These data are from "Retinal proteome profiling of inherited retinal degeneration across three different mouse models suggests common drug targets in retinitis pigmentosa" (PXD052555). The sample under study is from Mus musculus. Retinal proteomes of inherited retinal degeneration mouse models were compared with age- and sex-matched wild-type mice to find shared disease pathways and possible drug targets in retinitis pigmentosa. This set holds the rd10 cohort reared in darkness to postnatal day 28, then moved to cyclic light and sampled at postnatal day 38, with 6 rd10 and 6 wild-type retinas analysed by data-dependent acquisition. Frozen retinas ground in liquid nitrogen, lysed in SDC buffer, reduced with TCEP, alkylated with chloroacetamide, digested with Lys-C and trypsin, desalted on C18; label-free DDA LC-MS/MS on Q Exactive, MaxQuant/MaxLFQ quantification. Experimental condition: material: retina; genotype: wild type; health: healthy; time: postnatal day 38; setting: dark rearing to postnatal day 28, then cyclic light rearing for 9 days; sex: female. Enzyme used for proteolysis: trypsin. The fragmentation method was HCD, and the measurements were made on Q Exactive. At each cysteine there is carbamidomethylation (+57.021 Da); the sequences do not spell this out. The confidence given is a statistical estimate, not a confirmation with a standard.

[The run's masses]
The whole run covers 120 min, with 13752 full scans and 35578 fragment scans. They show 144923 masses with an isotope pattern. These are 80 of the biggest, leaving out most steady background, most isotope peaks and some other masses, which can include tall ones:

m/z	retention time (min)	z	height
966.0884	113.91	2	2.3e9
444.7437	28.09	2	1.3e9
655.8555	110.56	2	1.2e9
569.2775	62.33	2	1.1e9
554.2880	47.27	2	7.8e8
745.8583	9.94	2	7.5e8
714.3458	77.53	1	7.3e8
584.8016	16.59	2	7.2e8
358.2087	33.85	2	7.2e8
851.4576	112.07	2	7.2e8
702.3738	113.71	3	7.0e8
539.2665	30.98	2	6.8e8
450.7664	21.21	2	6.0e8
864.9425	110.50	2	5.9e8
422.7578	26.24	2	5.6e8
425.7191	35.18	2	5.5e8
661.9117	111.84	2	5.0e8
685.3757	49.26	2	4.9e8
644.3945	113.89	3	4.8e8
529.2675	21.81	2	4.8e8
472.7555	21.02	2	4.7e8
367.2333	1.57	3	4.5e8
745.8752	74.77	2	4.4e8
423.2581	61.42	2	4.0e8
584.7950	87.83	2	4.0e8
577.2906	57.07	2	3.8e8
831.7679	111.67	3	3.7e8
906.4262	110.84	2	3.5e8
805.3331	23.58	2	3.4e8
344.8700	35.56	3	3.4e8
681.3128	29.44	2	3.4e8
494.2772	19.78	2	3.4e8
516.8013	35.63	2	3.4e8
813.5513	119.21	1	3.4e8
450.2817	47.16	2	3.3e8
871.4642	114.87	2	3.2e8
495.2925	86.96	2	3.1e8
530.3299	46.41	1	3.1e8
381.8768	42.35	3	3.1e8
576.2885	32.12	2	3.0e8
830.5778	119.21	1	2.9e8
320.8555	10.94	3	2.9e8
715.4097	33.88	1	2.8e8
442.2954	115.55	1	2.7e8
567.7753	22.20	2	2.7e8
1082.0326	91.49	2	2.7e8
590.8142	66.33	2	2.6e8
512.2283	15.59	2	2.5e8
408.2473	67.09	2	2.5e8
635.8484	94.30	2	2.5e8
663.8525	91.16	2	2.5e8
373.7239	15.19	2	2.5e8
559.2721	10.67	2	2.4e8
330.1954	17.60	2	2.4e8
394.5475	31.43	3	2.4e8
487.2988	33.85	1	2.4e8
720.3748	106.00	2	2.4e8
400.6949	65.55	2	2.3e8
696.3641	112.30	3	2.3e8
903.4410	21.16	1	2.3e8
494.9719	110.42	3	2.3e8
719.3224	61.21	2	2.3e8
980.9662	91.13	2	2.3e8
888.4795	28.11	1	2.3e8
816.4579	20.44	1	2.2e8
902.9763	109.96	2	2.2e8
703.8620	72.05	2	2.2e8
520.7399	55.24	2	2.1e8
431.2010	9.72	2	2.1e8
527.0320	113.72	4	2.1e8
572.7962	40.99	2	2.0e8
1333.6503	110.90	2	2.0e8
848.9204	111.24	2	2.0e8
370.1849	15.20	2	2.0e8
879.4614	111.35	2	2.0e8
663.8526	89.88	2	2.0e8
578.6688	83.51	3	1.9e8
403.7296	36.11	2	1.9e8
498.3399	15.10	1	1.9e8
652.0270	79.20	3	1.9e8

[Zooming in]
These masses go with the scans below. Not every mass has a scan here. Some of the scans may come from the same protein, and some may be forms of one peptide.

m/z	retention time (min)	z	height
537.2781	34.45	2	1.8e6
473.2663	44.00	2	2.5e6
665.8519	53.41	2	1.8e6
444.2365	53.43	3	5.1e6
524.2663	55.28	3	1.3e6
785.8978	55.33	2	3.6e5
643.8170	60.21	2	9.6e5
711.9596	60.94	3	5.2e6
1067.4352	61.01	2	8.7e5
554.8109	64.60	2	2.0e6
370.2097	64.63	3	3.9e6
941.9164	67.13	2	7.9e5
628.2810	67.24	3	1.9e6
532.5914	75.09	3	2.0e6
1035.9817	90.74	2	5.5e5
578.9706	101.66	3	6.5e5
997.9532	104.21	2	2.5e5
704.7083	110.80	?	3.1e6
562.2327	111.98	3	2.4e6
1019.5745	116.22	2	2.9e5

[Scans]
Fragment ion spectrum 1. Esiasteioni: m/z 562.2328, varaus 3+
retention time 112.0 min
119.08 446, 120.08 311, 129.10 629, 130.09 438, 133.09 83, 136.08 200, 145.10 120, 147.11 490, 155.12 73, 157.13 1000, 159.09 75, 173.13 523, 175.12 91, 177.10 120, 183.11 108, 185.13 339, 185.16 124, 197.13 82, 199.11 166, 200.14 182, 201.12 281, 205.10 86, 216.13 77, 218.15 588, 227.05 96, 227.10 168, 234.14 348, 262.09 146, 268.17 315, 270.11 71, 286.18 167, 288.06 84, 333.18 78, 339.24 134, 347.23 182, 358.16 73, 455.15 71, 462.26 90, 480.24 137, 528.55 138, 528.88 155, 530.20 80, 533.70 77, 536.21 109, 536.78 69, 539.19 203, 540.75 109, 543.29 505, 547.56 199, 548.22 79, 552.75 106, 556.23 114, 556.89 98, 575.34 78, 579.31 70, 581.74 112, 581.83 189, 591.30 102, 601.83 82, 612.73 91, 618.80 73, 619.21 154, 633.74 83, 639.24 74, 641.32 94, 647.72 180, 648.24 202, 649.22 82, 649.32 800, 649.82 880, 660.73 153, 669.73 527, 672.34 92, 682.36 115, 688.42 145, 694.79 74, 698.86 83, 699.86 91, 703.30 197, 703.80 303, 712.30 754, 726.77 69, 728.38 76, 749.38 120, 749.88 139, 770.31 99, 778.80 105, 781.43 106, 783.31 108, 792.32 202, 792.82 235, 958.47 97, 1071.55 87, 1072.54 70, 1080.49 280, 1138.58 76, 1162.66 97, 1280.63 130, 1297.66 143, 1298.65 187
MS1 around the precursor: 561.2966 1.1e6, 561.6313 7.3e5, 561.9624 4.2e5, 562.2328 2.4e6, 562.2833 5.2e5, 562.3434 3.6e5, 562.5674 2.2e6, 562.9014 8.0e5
Peak labels: 120.08 imm. F; 129.10 y1-H2O+; 130.09 y1-NH3+; 147.11 y1+; 216.13 y2-H2O+; 234.14 y2+; 262.09 b2+; 347.23 y3+; 358.16 internal LED; 462.26 y4+; 528.55 y14+++; 528.88 y14+++ M+1; 556.23 parent-H2O+++; 591.30 y5+; 703.30 y13-H2O++; 703.80 y13-H2O++ M+1; 712.30 y13++; 783.31 y14-H2O++; 792.32 y14++; 792.82 y14++ M+1
Putative peptide: TCGFDFSGALEDISK with a calcium ion in place of two protons (+37.947 Da); the site is not settled
P(correct): 90%
Runners-up: none
From: Aspartate aminotransferase, mitochondrial (Got2, P05202)

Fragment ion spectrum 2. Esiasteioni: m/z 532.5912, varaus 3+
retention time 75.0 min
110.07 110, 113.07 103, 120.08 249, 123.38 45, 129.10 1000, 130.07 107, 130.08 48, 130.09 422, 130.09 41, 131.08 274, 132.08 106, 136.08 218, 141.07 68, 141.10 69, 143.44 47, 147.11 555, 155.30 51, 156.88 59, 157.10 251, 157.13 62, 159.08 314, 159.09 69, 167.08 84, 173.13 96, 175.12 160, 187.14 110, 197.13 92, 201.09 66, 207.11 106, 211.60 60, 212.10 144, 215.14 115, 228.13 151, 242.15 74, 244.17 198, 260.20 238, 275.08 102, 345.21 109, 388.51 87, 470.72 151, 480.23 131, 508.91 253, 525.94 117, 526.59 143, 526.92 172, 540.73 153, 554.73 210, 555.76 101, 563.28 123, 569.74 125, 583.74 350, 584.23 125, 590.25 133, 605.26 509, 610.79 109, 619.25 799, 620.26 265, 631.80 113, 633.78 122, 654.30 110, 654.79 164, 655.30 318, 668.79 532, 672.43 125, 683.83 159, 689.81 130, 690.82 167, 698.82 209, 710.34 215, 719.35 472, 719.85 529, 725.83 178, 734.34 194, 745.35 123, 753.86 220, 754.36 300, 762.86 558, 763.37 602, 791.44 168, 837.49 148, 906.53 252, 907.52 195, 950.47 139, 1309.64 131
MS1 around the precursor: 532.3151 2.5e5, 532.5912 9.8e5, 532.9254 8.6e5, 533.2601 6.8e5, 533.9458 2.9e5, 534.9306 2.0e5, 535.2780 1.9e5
Peak labels: 129.10 y1-H2O+; 130.09 y1-NH3+; 131.08 a2+; 141.07 b2-H2O+; 147.11 y1+; 159.08 b2+; 212.10 b3-H2O+; 242.15 internal ALG; 260.20 y2+; 508.91 y14+++; 526.59 parent-H2O+++; 526.92 parent-NH3+++; 683.83 y12++; 710.34 y13-H2O++; 719.35 y13++; 719.85 y13++ M+1; 753.86 y14-H2O++; 754.36 y14-NH3++; 762.86 y14++; 763.37 y14++ M+1
Putative peptide: ASAELALGENNEVLK plus a calcium ion in place of two protons (+37.947 Da), site not determined
P(correct): 40%
Runners-up: none
From: Aspartate aminotransferase, mitochondrial (Got2, P05202), if the peptide is right

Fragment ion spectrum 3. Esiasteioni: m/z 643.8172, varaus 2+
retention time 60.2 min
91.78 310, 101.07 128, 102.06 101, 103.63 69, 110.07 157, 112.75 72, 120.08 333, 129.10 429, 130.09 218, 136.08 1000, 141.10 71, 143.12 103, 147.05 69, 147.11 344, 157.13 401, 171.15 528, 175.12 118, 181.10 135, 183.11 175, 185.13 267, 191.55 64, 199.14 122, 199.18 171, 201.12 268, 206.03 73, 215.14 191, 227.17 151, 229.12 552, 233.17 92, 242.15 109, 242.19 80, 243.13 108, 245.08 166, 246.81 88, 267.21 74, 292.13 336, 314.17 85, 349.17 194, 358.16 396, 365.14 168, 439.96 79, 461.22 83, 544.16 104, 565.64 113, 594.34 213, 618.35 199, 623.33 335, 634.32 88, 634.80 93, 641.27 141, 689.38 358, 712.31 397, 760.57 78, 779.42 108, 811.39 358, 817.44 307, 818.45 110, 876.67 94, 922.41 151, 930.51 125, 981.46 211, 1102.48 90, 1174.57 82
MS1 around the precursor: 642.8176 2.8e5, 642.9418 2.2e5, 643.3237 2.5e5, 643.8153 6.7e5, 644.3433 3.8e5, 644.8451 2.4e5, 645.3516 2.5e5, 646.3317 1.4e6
Peak labels: 101.07 imm. Q; 102.06 imm. E; 129.10 y1-H2O+; 130.09 y1-NH3+; 136.08 imm. Y; 147.11 y1+; 157.13 a2+; 185.13 b2+; 349.17 y3+; 461.22 y8-H2O++; 634.80 parent-H2O++; 641.27 y5+; 712.31 y6+; 811.39 y7+; 922.41 y8-NH3+; 1102.48 y9+
Putative peptide: ALYQVAYESDK
P(correct): 99%
Runners-up: none
From: Prenylcysteine oxidase 1-like (Pcyox1l, Q8C7K6)
Likely co-fragmented peptide: LDELQASDVAVK (2+), giving 229.12 b2+; 358.16 b3+; 618.35 y6+; 689.38 y7+; 817.44 y8+

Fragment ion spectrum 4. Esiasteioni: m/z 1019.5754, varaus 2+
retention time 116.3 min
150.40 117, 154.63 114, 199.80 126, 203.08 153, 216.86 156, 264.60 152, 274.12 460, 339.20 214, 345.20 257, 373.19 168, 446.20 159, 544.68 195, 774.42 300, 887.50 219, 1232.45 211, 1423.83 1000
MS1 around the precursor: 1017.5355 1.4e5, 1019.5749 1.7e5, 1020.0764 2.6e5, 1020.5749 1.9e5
Peak labels: 203.08 b2+; 274.12 b3+; 339.20 internal PLQ; 345.20 a4+; 373.19 b4+; 774.42 y7+; 887.50 y8+; 1423.83 y13+
Putative peptide: AMAVLEPLQVVITNFPAPK
P(correct): 90%
Runners-up: none
From: Glutamine--tRNA ligase (Qars1, Q8BML9)

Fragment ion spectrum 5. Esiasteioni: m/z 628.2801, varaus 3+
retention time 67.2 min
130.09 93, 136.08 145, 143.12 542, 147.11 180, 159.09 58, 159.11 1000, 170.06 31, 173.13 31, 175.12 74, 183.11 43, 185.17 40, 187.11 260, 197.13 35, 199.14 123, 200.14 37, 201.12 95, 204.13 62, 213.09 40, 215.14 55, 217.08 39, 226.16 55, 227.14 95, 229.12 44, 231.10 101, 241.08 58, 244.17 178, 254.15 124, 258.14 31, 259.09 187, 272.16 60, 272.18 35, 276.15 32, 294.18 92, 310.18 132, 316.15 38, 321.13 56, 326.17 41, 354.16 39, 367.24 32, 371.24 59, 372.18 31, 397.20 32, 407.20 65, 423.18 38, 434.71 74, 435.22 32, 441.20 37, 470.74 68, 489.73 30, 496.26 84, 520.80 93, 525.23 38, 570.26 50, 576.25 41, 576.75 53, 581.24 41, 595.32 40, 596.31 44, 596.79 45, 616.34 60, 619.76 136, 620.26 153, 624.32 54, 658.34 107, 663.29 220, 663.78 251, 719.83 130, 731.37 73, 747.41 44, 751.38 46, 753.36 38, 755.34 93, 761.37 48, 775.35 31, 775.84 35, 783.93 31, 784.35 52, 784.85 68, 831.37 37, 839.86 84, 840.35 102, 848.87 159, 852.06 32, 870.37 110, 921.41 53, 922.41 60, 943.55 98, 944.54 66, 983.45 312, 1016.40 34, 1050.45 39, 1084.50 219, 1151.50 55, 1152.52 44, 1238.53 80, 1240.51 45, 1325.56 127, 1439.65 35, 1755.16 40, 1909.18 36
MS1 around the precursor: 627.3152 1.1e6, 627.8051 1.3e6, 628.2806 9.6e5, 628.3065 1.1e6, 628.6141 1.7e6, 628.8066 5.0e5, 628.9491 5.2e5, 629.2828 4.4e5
Peak labels: 130.09 y1-NH3+; 136.08 imm. Y; 147.11 y1+; 159.09 imm. W; 159.11 a2+; 187.11 b2+; 310.18 y2+; 316.15 b3+; 354.16 internal EEL-H2O; 372.18 internal EEL; 496.26 y3+; 576.25 y8++; 619.76 y9++; 624.32 y4+; 663.29 y10++; 663.78 y10++ M+1; 719.83 y11++; 761.37 y5+; 775.35 y12-H2O++; 775.84 y12-NH3++; 784.35 y12++; 784.85 y12++ M+1; 839.86 y13-H2O++; 840.35 y13-NH3++; 848.87 y13++; 921.41 y6+; 922.41 y6+ M+1; 1050.45 y7+; 1151.50 y8+; 1238.53 y9+; 1325.56 y10+
Putative peptide: SVEELSSTECHQWYK
P(correct): 99%
Runners-up: none
From: Guanylyl cyclase-activating protein 1 (Guca1a, P43081)

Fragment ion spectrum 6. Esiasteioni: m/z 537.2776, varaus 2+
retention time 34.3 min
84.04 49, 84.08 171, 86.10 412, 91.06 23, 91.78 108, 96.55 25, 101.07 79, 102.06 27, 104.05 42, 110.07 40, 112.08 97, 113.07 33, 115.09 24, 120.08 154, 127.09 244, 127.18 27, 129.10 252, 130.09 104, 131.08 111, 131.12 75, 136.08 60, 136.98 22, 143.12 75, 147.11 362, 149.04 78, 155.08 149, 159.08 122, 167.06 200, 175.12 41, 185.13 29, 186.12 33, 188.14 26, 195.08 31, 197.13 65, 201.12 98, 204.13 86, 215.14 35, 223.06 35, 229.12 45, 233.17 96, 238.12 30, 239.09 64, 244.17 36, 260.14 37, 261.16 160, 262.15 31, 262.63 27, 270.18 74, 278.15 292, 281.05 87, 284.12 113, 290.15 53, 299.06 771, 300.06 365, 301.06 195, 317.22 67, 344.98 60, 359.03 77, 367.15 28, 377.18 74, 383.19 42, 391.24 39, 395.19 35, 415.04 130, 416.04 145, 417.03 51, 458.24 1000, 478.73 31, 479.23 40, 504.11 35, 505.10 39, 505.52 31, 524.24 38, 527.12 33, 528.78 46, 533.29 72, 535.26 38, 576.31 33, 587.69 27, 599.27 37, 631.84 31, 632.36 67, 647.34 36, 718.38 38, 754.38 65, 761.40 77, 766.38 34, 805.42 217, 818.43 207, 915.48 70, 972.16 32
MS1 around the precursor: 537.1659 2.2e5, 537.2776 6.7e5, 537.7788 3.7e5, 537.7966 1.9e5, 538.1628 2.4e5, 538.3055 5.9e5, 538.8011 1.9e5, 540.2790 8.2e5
Peak labels: 84.04 imm. E-H2O; 84.08 imm. K-NH3; 102.06 imm. E; 129.10 y1-H2O+; 130.09 y1-NH3+; 131.08 a2+; 147.11 y1+; 159.08 b2+; 238.12 b3-H2O+; 284.12 internal PGE; 317.22 y3+; 383.19 internal PGEV; 458.24 y9++; 533.29 y5+; 599.27 internal PGEVTD; 632.36 y6+; 761.40 y7+; 818.43 y8+; 915.48 y9+
Putative peptide: ASPGEVTDAVK
P(correct): 99%
Runners-up: none
From: 1,5-anhydro-D-fructose reductase (Akr1e2, Q9DCT1)

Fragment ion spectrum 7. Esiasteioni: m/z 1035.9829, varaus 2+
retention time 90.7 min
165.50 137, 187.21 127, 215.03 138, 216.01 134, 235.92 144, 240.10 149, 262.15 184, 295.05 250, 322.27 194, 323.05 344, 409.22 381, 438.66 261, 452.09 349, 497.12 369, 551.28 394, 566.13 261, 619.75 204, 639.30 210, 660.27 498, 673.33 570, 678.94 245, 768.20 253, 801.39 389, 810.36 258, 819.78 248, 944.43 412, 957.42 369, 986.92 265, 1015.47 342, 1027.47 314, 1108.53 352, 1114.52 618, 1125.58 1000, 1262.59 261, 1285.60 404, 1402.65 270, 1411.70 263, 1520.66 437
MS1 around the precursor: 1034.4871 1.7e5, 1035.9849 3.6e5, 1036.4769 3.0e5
Peak labels: 551.28 y4+; 660.27 b5+; 810.36 y7+; 944.43 b8+; 957.42 y8+; 1015.47 b9+; 1027.47 parent-NH3++; 1114.52 b10+; 1411.70 y13+; 1520.66 b14+
Putative peptide: [-17.0265]-QNRYDGQVAVFGSDFQEK
P(correct): 90%
Runners-up: none
From: Ubiquitin-like modifier-activating enzyme 1 (Uba1, Q02053)

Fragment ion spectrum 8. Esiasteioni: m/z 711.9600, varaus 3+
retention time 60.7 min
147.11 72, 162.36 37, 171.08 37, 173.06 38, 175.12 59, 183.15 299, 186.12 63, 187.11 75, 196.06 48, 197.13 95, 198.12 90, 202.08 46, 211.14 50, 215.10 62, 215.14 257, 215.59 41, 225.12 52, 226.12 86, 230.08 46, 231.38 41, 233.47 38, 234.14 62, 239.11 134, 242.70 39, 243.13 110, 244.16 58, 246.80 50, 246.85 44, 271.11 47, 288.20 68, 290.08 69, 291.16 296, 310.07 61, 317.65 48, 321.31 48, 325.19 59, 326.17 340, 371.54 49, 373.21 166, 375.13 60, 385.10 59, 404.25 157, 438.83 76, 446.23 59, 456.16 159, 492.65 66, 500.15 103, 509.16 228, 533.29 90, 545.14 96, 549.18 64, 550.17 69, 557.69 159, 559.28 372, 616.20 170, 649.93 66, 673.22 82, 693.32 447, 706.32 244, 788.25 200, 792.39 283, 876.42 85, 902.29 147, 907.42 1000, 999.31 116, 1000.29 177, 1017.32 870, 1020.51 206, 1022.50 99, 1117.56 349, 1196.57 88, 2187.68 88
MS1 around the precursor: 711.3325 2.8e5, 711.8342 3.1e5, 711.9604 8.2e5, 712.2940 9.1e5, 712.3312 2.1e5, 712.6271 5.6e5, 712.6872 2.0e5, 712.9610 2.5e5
Peak labels: 147.11 y1+; 173.06 internal GD; 183.15 internal PI-CO; 187.11 internal DV-CO; 202.08 internal DN-CO; 211.14 internal PI; 215.10 internal DV; 215.14 internal EI-CO; 225.12 internal EI-H2O; 230.08 internal DN; 234.14 y2+; 239.11 b2+; 243.13 internal EI; 290.08 internal CE; 291.16 y3+; 326.17 internal DPI; 404.25 y4+; 456.16 b4+; 500.15 b9-H2O++; 509.16 b9++; 533.29 y5+; 549.18 b10-NH3++; 557.69 b10++; 559.28 y10++; 616.20 b5+; 673.22 b6+; 693.32 y6+; 788.25 b7+; 792.39 y7+; 902.29 b8+; 907.42 y8+; 999.31 b9-H2O+; 1000.29 b9-NH3+; 1017.32 b9+; 1020.51 y9+; 1117.56 y10+
Putative peptide: HTGCCGDNDPIDVCEIGSK
P(correct): 99%
Runners-up: none
From: Inorganic pyrophosphatase (Ppa1, Q9D819)

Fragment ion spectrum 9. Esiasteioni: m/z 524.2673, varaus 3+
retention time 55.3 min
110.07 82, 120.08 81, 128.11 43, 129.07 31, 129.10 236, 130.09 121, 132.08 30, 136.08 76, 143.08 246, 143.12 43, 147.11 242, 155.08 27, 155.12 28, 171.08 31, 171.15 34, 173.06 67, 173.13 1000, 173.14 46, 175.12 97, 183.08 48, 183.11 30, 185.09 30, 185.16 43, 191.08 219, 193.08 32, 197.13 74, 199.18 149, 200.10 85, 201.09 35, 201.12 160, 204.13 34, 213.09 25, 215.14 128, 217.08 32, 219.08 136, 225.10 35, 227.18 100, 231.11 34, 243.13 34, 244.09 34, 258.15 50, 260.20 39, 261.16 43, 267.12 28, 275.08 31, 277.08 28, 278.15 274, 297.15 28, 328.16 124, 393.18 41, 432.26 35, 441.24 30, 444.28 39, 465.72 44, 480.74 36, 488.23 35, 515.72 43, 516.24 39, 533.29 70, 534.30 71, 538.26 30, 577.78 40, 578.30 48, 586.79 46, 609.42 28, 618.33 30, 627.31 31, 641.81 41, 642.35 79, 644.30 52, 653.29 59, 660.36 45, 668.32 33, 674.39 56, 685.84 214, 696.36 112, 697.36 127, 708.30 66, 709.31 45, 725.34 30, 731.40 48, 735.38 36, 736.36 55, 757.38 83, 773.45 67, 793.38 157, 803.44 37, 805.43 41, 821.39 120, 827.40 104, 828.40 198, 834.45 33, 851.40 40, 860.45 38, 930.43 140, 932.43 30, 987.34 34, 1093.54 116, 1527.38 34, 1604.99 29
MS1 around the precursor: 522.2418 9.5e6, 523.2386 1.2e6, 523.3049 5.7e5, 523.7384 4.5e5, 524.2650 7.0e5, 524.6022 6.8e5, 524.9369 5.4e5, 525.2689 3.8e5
Peak labels: 110.07 imm. H; 129.10 y1-H2O+; 130.09 y1-NH3+; 147.11 y1+; 173.13 a2+; 183.11 b2-H2O+; 201.12 b2+; 278.15 y2+; 328.16 internal AQQ; 393.18 y3+; 465.72 y8++; 577.78 y10-NH3++; 641.81 y11-NH3++; 685.84 y12++; 735.38 y13++; 793.38 y7+; 930.43 y8+
Putative peptide: TVAQQIHGTEIDMK
P(correct): 99%
Runners-up: none
From: Guanylate cyclase soluble subunit beta-1 (Gucy1b1, O54865)

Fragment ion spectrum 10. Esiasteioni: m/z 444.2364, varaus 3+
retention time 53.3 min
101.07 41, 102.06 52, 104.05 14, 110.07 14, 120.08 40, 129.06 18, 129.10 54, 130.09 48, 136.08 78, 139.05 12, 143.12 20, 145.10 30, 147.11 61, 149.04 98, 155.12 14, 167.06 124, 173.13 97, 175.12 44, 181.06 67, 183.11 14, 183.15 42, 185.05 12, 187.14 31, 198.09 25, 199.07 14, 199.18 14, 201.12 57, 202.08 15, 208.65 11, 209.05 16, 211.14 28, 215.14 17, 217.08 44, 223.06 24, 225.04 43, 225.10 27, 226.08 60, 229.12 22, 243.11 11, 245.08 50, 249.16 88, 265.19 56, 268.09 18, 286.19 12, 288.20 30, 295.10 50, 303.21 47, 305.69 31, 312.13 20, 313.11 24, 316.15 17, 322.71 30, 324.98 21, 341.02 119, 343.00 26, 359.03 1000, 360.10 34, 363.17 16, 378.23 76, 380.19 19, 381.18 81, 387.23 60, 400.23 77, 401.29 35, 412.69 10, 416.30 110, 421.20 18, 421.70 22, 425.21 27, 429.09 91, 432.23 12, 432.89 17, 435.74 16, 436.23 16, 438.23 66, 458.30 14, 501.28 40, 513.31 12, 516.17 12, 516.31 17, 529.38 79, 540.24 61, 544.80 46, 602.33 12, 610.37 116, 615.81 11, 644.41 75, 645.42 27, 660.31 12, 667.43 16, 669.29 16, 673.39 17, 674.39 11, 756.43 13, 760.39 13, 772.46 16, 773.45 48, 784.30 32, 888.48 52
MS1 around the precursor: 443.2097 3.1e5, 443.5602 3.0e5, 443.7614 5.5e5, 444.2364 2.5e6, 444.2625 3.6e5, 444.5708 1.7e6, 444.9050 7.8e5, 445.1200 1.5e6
Peak labels: 101.07 a1+; 102.06 imm. E; 129.10 y1-H2O+; 130.09 y1-NH3+; 147.11 y1+; 208.65 y3++; 225.10 b2-H2O+; 226.08 b2-NH3+; 243.11 b2+; 265.19 y4++; 286.19 y2-NH3+; 303.21 y2+; 312.13 b3-H2O+; 313.11 b3-NH3+; 316.15 internal SLD; 322.71 y5++; 360.10 internal DED; 378.23 y6-H2O++; 387.23 y6++; 416.30 y3+; 425.21 b4-H2O+; 435.74 y7-H2O++; 436.23 y7-NH3++; 438.23 parent-H2O+++; 501.28 y8++; 529.38 y4+; 540.24 b5-H2O+; 544.80 y9++; 644.41 y5+; 669.29 b6-H2O+; 756.43 y6-NH3+; 773.45 y6+; 784.30 b7-H2O+; 888.48 y7+
Putative peptide: QNSLDEDLIRK
P(correct): 99%
Runners-up: none
From: Ubiquitin-like modifier-activating enzyme 1 (Uba1, Q02053)

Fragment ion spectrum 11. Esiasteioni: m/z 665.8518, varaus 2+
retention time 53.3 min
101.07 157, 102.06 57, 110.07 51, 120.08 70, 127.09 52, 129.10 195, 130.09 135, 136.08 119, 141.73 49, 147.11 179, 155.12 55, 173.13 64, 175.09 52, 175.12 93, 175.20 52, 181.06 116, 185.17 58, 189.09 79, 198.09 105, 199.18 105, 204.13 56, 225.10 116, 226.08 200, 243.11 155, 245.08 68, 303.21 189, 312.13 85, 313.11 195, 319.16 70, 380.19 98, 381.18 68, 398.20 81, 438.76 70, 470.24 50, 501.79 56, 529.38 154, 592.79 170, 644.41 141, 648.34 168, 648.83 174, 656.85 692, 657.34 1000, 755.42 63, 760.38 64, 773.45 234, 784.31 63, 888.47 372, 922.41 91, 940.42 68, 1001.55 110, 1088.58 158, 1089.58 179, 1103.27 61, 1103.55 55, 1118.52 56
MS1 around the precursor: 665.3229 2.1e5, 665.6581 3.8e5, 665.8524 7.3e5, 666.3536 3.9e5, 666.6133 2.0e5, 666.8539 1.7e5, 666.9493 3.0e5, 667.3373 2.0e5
The same neutral mass as scan 10, at another charge and at about the same time. The peaks in common include scan 10's b2+, y1+, y2+, y4+, y5+, y6+ and y7+.
Peak labels: 101.07 a1+; 102.06 imm. E; 129.10 y1-H2O+; 130.09 y1-NH3+; 147.11 y1+; 225.10 b2-H2O+; 226.08 b2-NH3+; 243.11 b2+; 245.08 internal DE; 303.21 y2+; 312.13 b3-H2O+; 313.11 b3-NH3+; 529.38 y4+; 592.79 b10++; 644.41 y5+; 656.85 parent-H2O++; 657.34 parent-NH3++; 773.45 y6+; 784.31 b7-H2O+; 888.47 y7+; 1001.55 y8+; 1088.58 y9+; 1089.58 y9+ M+1
Putative peptide: QNSLDEDLIRK
P(correct): 99%
Runners-up: none
From: Ubiquitin-like modifier-activating enzyme 1 (Uba1, Q02053)

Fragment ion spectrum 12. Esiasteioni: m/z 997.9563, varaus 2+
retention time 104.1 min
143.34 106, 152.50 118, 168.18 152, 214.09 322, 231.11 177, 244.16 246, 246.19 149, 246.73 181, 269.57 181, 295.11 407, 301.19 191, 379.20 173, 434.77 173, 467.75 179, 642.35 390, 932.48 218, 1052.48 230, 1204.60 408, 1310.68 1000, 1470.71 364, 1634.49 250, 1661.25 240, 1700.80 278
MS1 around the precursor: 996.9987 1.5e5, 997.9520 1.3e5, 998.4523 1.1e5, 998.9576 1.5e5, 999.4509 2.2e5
Peak labels: 231.11 b2-CH4SO+; 295.11 b2+; 1310.68 y11+; 1470.71 y12+; 1700.80 y14+
Putative peptide: FM[+15.9949]TECPSGQLTLYEFR
P(correct): 60%
Runners-up: none
From: Guanylyl cyclase-activating protein 1 (Guca1a, P43081), if the peptide is right

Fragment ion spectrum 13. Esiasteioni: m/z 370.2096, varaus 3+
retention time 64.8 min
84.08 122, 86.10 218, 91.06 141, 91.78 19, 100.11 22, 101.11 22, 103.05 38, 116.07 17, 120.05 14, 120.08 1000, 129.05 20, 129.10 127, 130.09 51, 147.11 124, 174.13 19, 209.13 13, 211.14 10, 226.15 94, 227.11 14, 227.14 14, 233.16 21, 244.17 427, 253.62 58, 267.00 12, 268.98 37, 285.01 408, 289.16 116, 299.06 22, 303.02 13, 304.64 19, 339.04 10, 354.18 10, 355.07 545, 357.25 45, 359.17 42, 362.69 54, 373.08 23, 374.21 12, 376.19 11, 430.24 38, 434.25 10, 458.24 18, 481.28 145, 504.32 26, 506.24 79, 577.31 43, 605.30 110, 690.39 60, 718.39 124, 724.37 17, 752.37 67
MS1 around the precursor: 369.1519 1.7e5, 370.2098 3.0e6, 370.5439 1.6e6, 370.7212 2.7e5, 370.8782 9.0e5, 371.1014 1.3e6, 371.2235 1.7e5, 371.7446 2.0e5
Peak labels: 84.08 imm. K-NH3; 86.10 imm. L/I; 101.11 imm. K; 120.08 imm. F; 129.10 y1-H2O+; 130.09 y1-NH3+; 147.11 y1+; 211.14 internal LP; 226.15 y2-H2O+; 227.14 y2-NH3+; 244.17 y2+; 253.62 b4++; 357.25 y3+; 359.17 internal SRD; 458.24 internal SRDV; 481.28 y8++; 504.32 y4+; 506.24 b4+; 577.31 a5+; 605.30 b5+; 724.37 a6+; 752.37 b6+
Putative peptide: FSRDVFLPK
P(correct): 99%
Runners-up: none
From: Aspartate aminotransferase, mitochondrial (Got2, P05202)

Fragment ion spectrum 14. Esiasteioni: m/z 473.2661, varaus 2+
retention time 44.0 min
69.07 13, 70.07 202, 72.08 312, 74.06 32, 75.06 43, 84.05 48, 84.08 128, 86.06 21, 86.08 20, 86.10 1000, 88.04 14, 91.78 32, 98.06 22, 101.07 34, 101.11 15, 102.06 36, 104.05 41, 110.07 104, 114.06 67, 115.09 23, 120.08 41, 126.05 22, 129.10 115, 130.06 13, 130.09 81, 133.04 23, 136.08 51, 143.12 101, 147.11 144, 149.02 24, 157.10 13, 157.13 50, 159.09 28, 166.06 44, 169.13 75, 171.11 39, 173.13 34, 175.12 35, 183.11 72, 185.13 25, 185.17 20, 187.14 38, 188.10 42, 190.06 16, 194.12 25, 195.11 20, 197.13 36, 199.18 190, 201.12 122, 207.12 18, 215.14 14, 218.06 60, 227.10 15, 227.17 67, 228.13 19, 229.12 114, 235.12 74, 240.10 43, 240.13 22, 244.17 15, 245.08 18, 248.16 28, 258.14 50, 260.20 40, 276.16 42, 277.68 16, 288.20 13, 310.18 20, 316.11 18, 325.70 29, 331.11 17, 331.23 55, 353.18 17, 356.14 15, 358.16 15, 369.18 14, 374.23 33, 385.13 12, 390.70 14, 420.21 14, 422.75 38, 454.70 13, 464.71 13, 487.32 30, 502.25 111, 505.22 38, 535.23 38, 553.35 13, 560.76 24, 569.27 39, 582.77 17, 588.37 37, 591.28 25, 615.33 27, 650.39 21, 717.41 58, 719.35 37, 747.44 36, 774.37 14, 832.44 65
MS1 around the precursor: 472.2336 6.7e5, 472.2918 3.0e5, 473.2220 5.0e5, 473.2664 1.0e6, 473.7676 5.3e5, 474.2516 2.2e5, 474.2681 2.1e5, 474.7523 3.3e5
Peak labels: 72.08 imm. V; 74.06 imm. T; 84.05 imm. E-H2O; 84.08 imm. K-NH3; 86.10 imm. L/I; 88.04 imm. D; 101.11 imm. K; 102.06 imm. E; 129.10 y1-H2O+; 130.09 y1-NH3+; 147.11 y1+; 201.12 a2+; 228.13 internal GVA; 229.12 b2+; 240.13 internal TGV-H2O; 244.17 y5++; 258.14 internal TGV; 260.20 y2+; 331.23 y3+; 358.16 b3+; 487.32 y5+; 588.37 y6+; 717.41 y7+; 832.44 y8+
Putative peptide: LDETGVALK
P(correct): 99%
Runners-up: none
From: DNA topoisomerase 2-beta (Top2b, Q64511)

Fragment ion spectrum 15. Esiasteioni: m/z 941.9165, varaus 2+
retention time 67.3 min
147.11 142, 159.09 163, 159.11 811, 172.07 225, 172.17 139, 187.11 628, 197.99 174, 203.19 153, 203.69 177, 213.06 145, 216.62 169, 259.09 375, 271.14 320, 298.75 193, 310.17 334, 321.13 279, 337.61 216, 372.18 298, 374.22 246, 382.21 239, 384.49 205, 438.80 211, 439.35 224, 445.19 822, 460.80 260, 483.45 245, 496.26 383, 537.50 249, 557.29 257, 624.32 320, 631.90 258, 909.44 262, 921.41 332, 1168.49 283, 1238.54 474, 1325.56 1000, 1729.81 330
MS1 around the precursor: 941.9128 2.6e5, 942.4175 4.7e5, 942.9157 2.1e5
The same neutral mass as scan 5, in a different charge state and at about the same time. Recurring here: that scan's b2+, y1+, y2+, y3+, y4+, y6+, y9+ and y10+.
Peak labels: 147.11 y1+; 159.09 imm. W; 159.11 a2+; 187.11 b2+; 259.09 internal EE; 310.17 y2+; 372.18 internal EEL; 445.19 b4+; 496.26 y3+; 624.32 y4+; 921.41 y6+; 1238.54 y9+; 1325.56 y10+
Putative peptide: SVEELSSTECHQWYK
P(correct): 99%
Runners-up: none
From: Guanylyl cyclase-activating protein 1 (Guca1a, P43081)

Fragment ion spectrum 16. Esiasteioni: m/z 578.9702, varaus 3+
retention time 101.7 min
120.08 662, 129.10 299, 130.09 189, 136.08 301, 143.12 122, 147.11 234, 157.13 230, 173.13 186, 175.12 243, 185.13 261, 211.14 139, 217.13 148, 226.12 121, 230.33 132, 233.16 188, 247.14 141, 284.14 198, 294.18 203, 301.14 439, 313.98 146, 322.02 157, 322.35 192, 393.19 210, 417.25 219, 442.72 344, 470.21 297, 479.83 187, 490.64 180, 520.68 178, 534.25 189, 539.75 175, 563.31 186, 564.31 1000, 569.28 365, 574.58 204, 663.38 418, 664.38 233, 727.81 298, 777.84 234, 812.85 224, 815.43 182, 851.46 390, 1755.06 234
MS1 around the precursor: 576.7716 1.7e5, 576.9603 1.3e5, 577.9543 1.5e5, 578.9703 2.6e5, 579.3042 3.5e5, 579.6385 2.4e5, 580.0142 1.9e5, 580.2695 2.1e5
Peak labels: 120.08 imm. F; 175.12 y1+; 417.25 y3+; 442.72 b8++; 470.21 b4+; 564.31 y4+; 569.28 b5+; 663.38 y5+; 851.46 y7+
Putative peptide: GFHQVPFASTVFIER
P(correct): 99%
Runners-up: none
From: Glutamine--tRNA ligase (Qars1, Q8BML9)

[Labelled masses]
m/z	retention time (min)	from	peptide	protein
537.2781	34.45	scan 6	ASPGEVTDAVK	Akr1e2
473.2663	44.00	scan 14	LDETGVALK	Top2b
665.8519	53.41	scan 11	QNSLDEDLIRK	Uba1
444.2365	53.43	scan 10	QNSLDEDLIRK	Uba1
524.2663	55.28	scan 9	TVAQQIHGTEIDMK	Gucy1b1
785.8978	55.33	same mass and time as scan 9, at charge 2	TVAQQIHGTEIDMK	Gucy1b1
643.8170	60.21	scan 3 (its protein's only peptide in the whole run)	ALYQVAYESDK	Pcyox1l (rests on one peptide)
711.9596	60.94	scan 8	HTGCCGDNDPIDVCEIGSK	Ppa1
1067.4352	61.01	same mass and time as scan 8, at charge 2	HTGCCGDNDPIDVCEIGSK	Ppa1
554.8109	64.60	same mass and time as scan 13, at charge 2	FSRDVFLPK	Got2
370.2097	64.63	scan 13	FSRDVFLPK	Got2
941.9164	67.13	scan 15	SVEELSSTECHQWYK	Guca1a
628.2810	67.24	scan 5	SVEELSSTECHQWYK	Guca1a
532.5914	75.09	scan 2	ASAELALGENNEVLK plus a calcium ion in place of two protons (+37.947 Da), site not determined (only a guess)	Got2, if the peptide is right
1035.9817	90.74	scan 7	[-17.0265]-QNRYDGQVAVFGSDFQEK	Uba1
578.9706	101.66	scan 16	GFHQVPFASTVFIER	Qars1
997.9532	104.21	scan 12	FM[+15.9949]TECPSGQLTLYEFR (uncertain)	Guca1a, if the peptide is right
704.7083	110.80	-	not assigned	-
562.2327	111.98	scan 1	TCGFDFSGALEDISK plus a calcium ion in place of two protons (+37.947 Da), site not determined	Got2
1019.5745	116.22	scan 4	AMAVLEPLQVVITNFPAPK	Qars1

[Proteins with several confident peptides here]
- Scans 1 and 13: 2 peptides of Aspartate aminotransferase, mitochondrial (Got2, P05202). These scans cover residues 151-159 and 186-200 of its 430 residues. Scan 2 may belong here too.
- Scans 4 and 16: 2 peptides of Glutamine--tRNA ligase (Qars1, Q8BML9). These scans cover residues 568-586 and 602-616 of its 775 residues.
- Scans 7, 10 and 11: 2 peptides of Ubiquitin-like modifier-activating enzyme 1 (Uba1, Q02053). These scans cover residues 375-385 and 448-465 of its 1058 residues.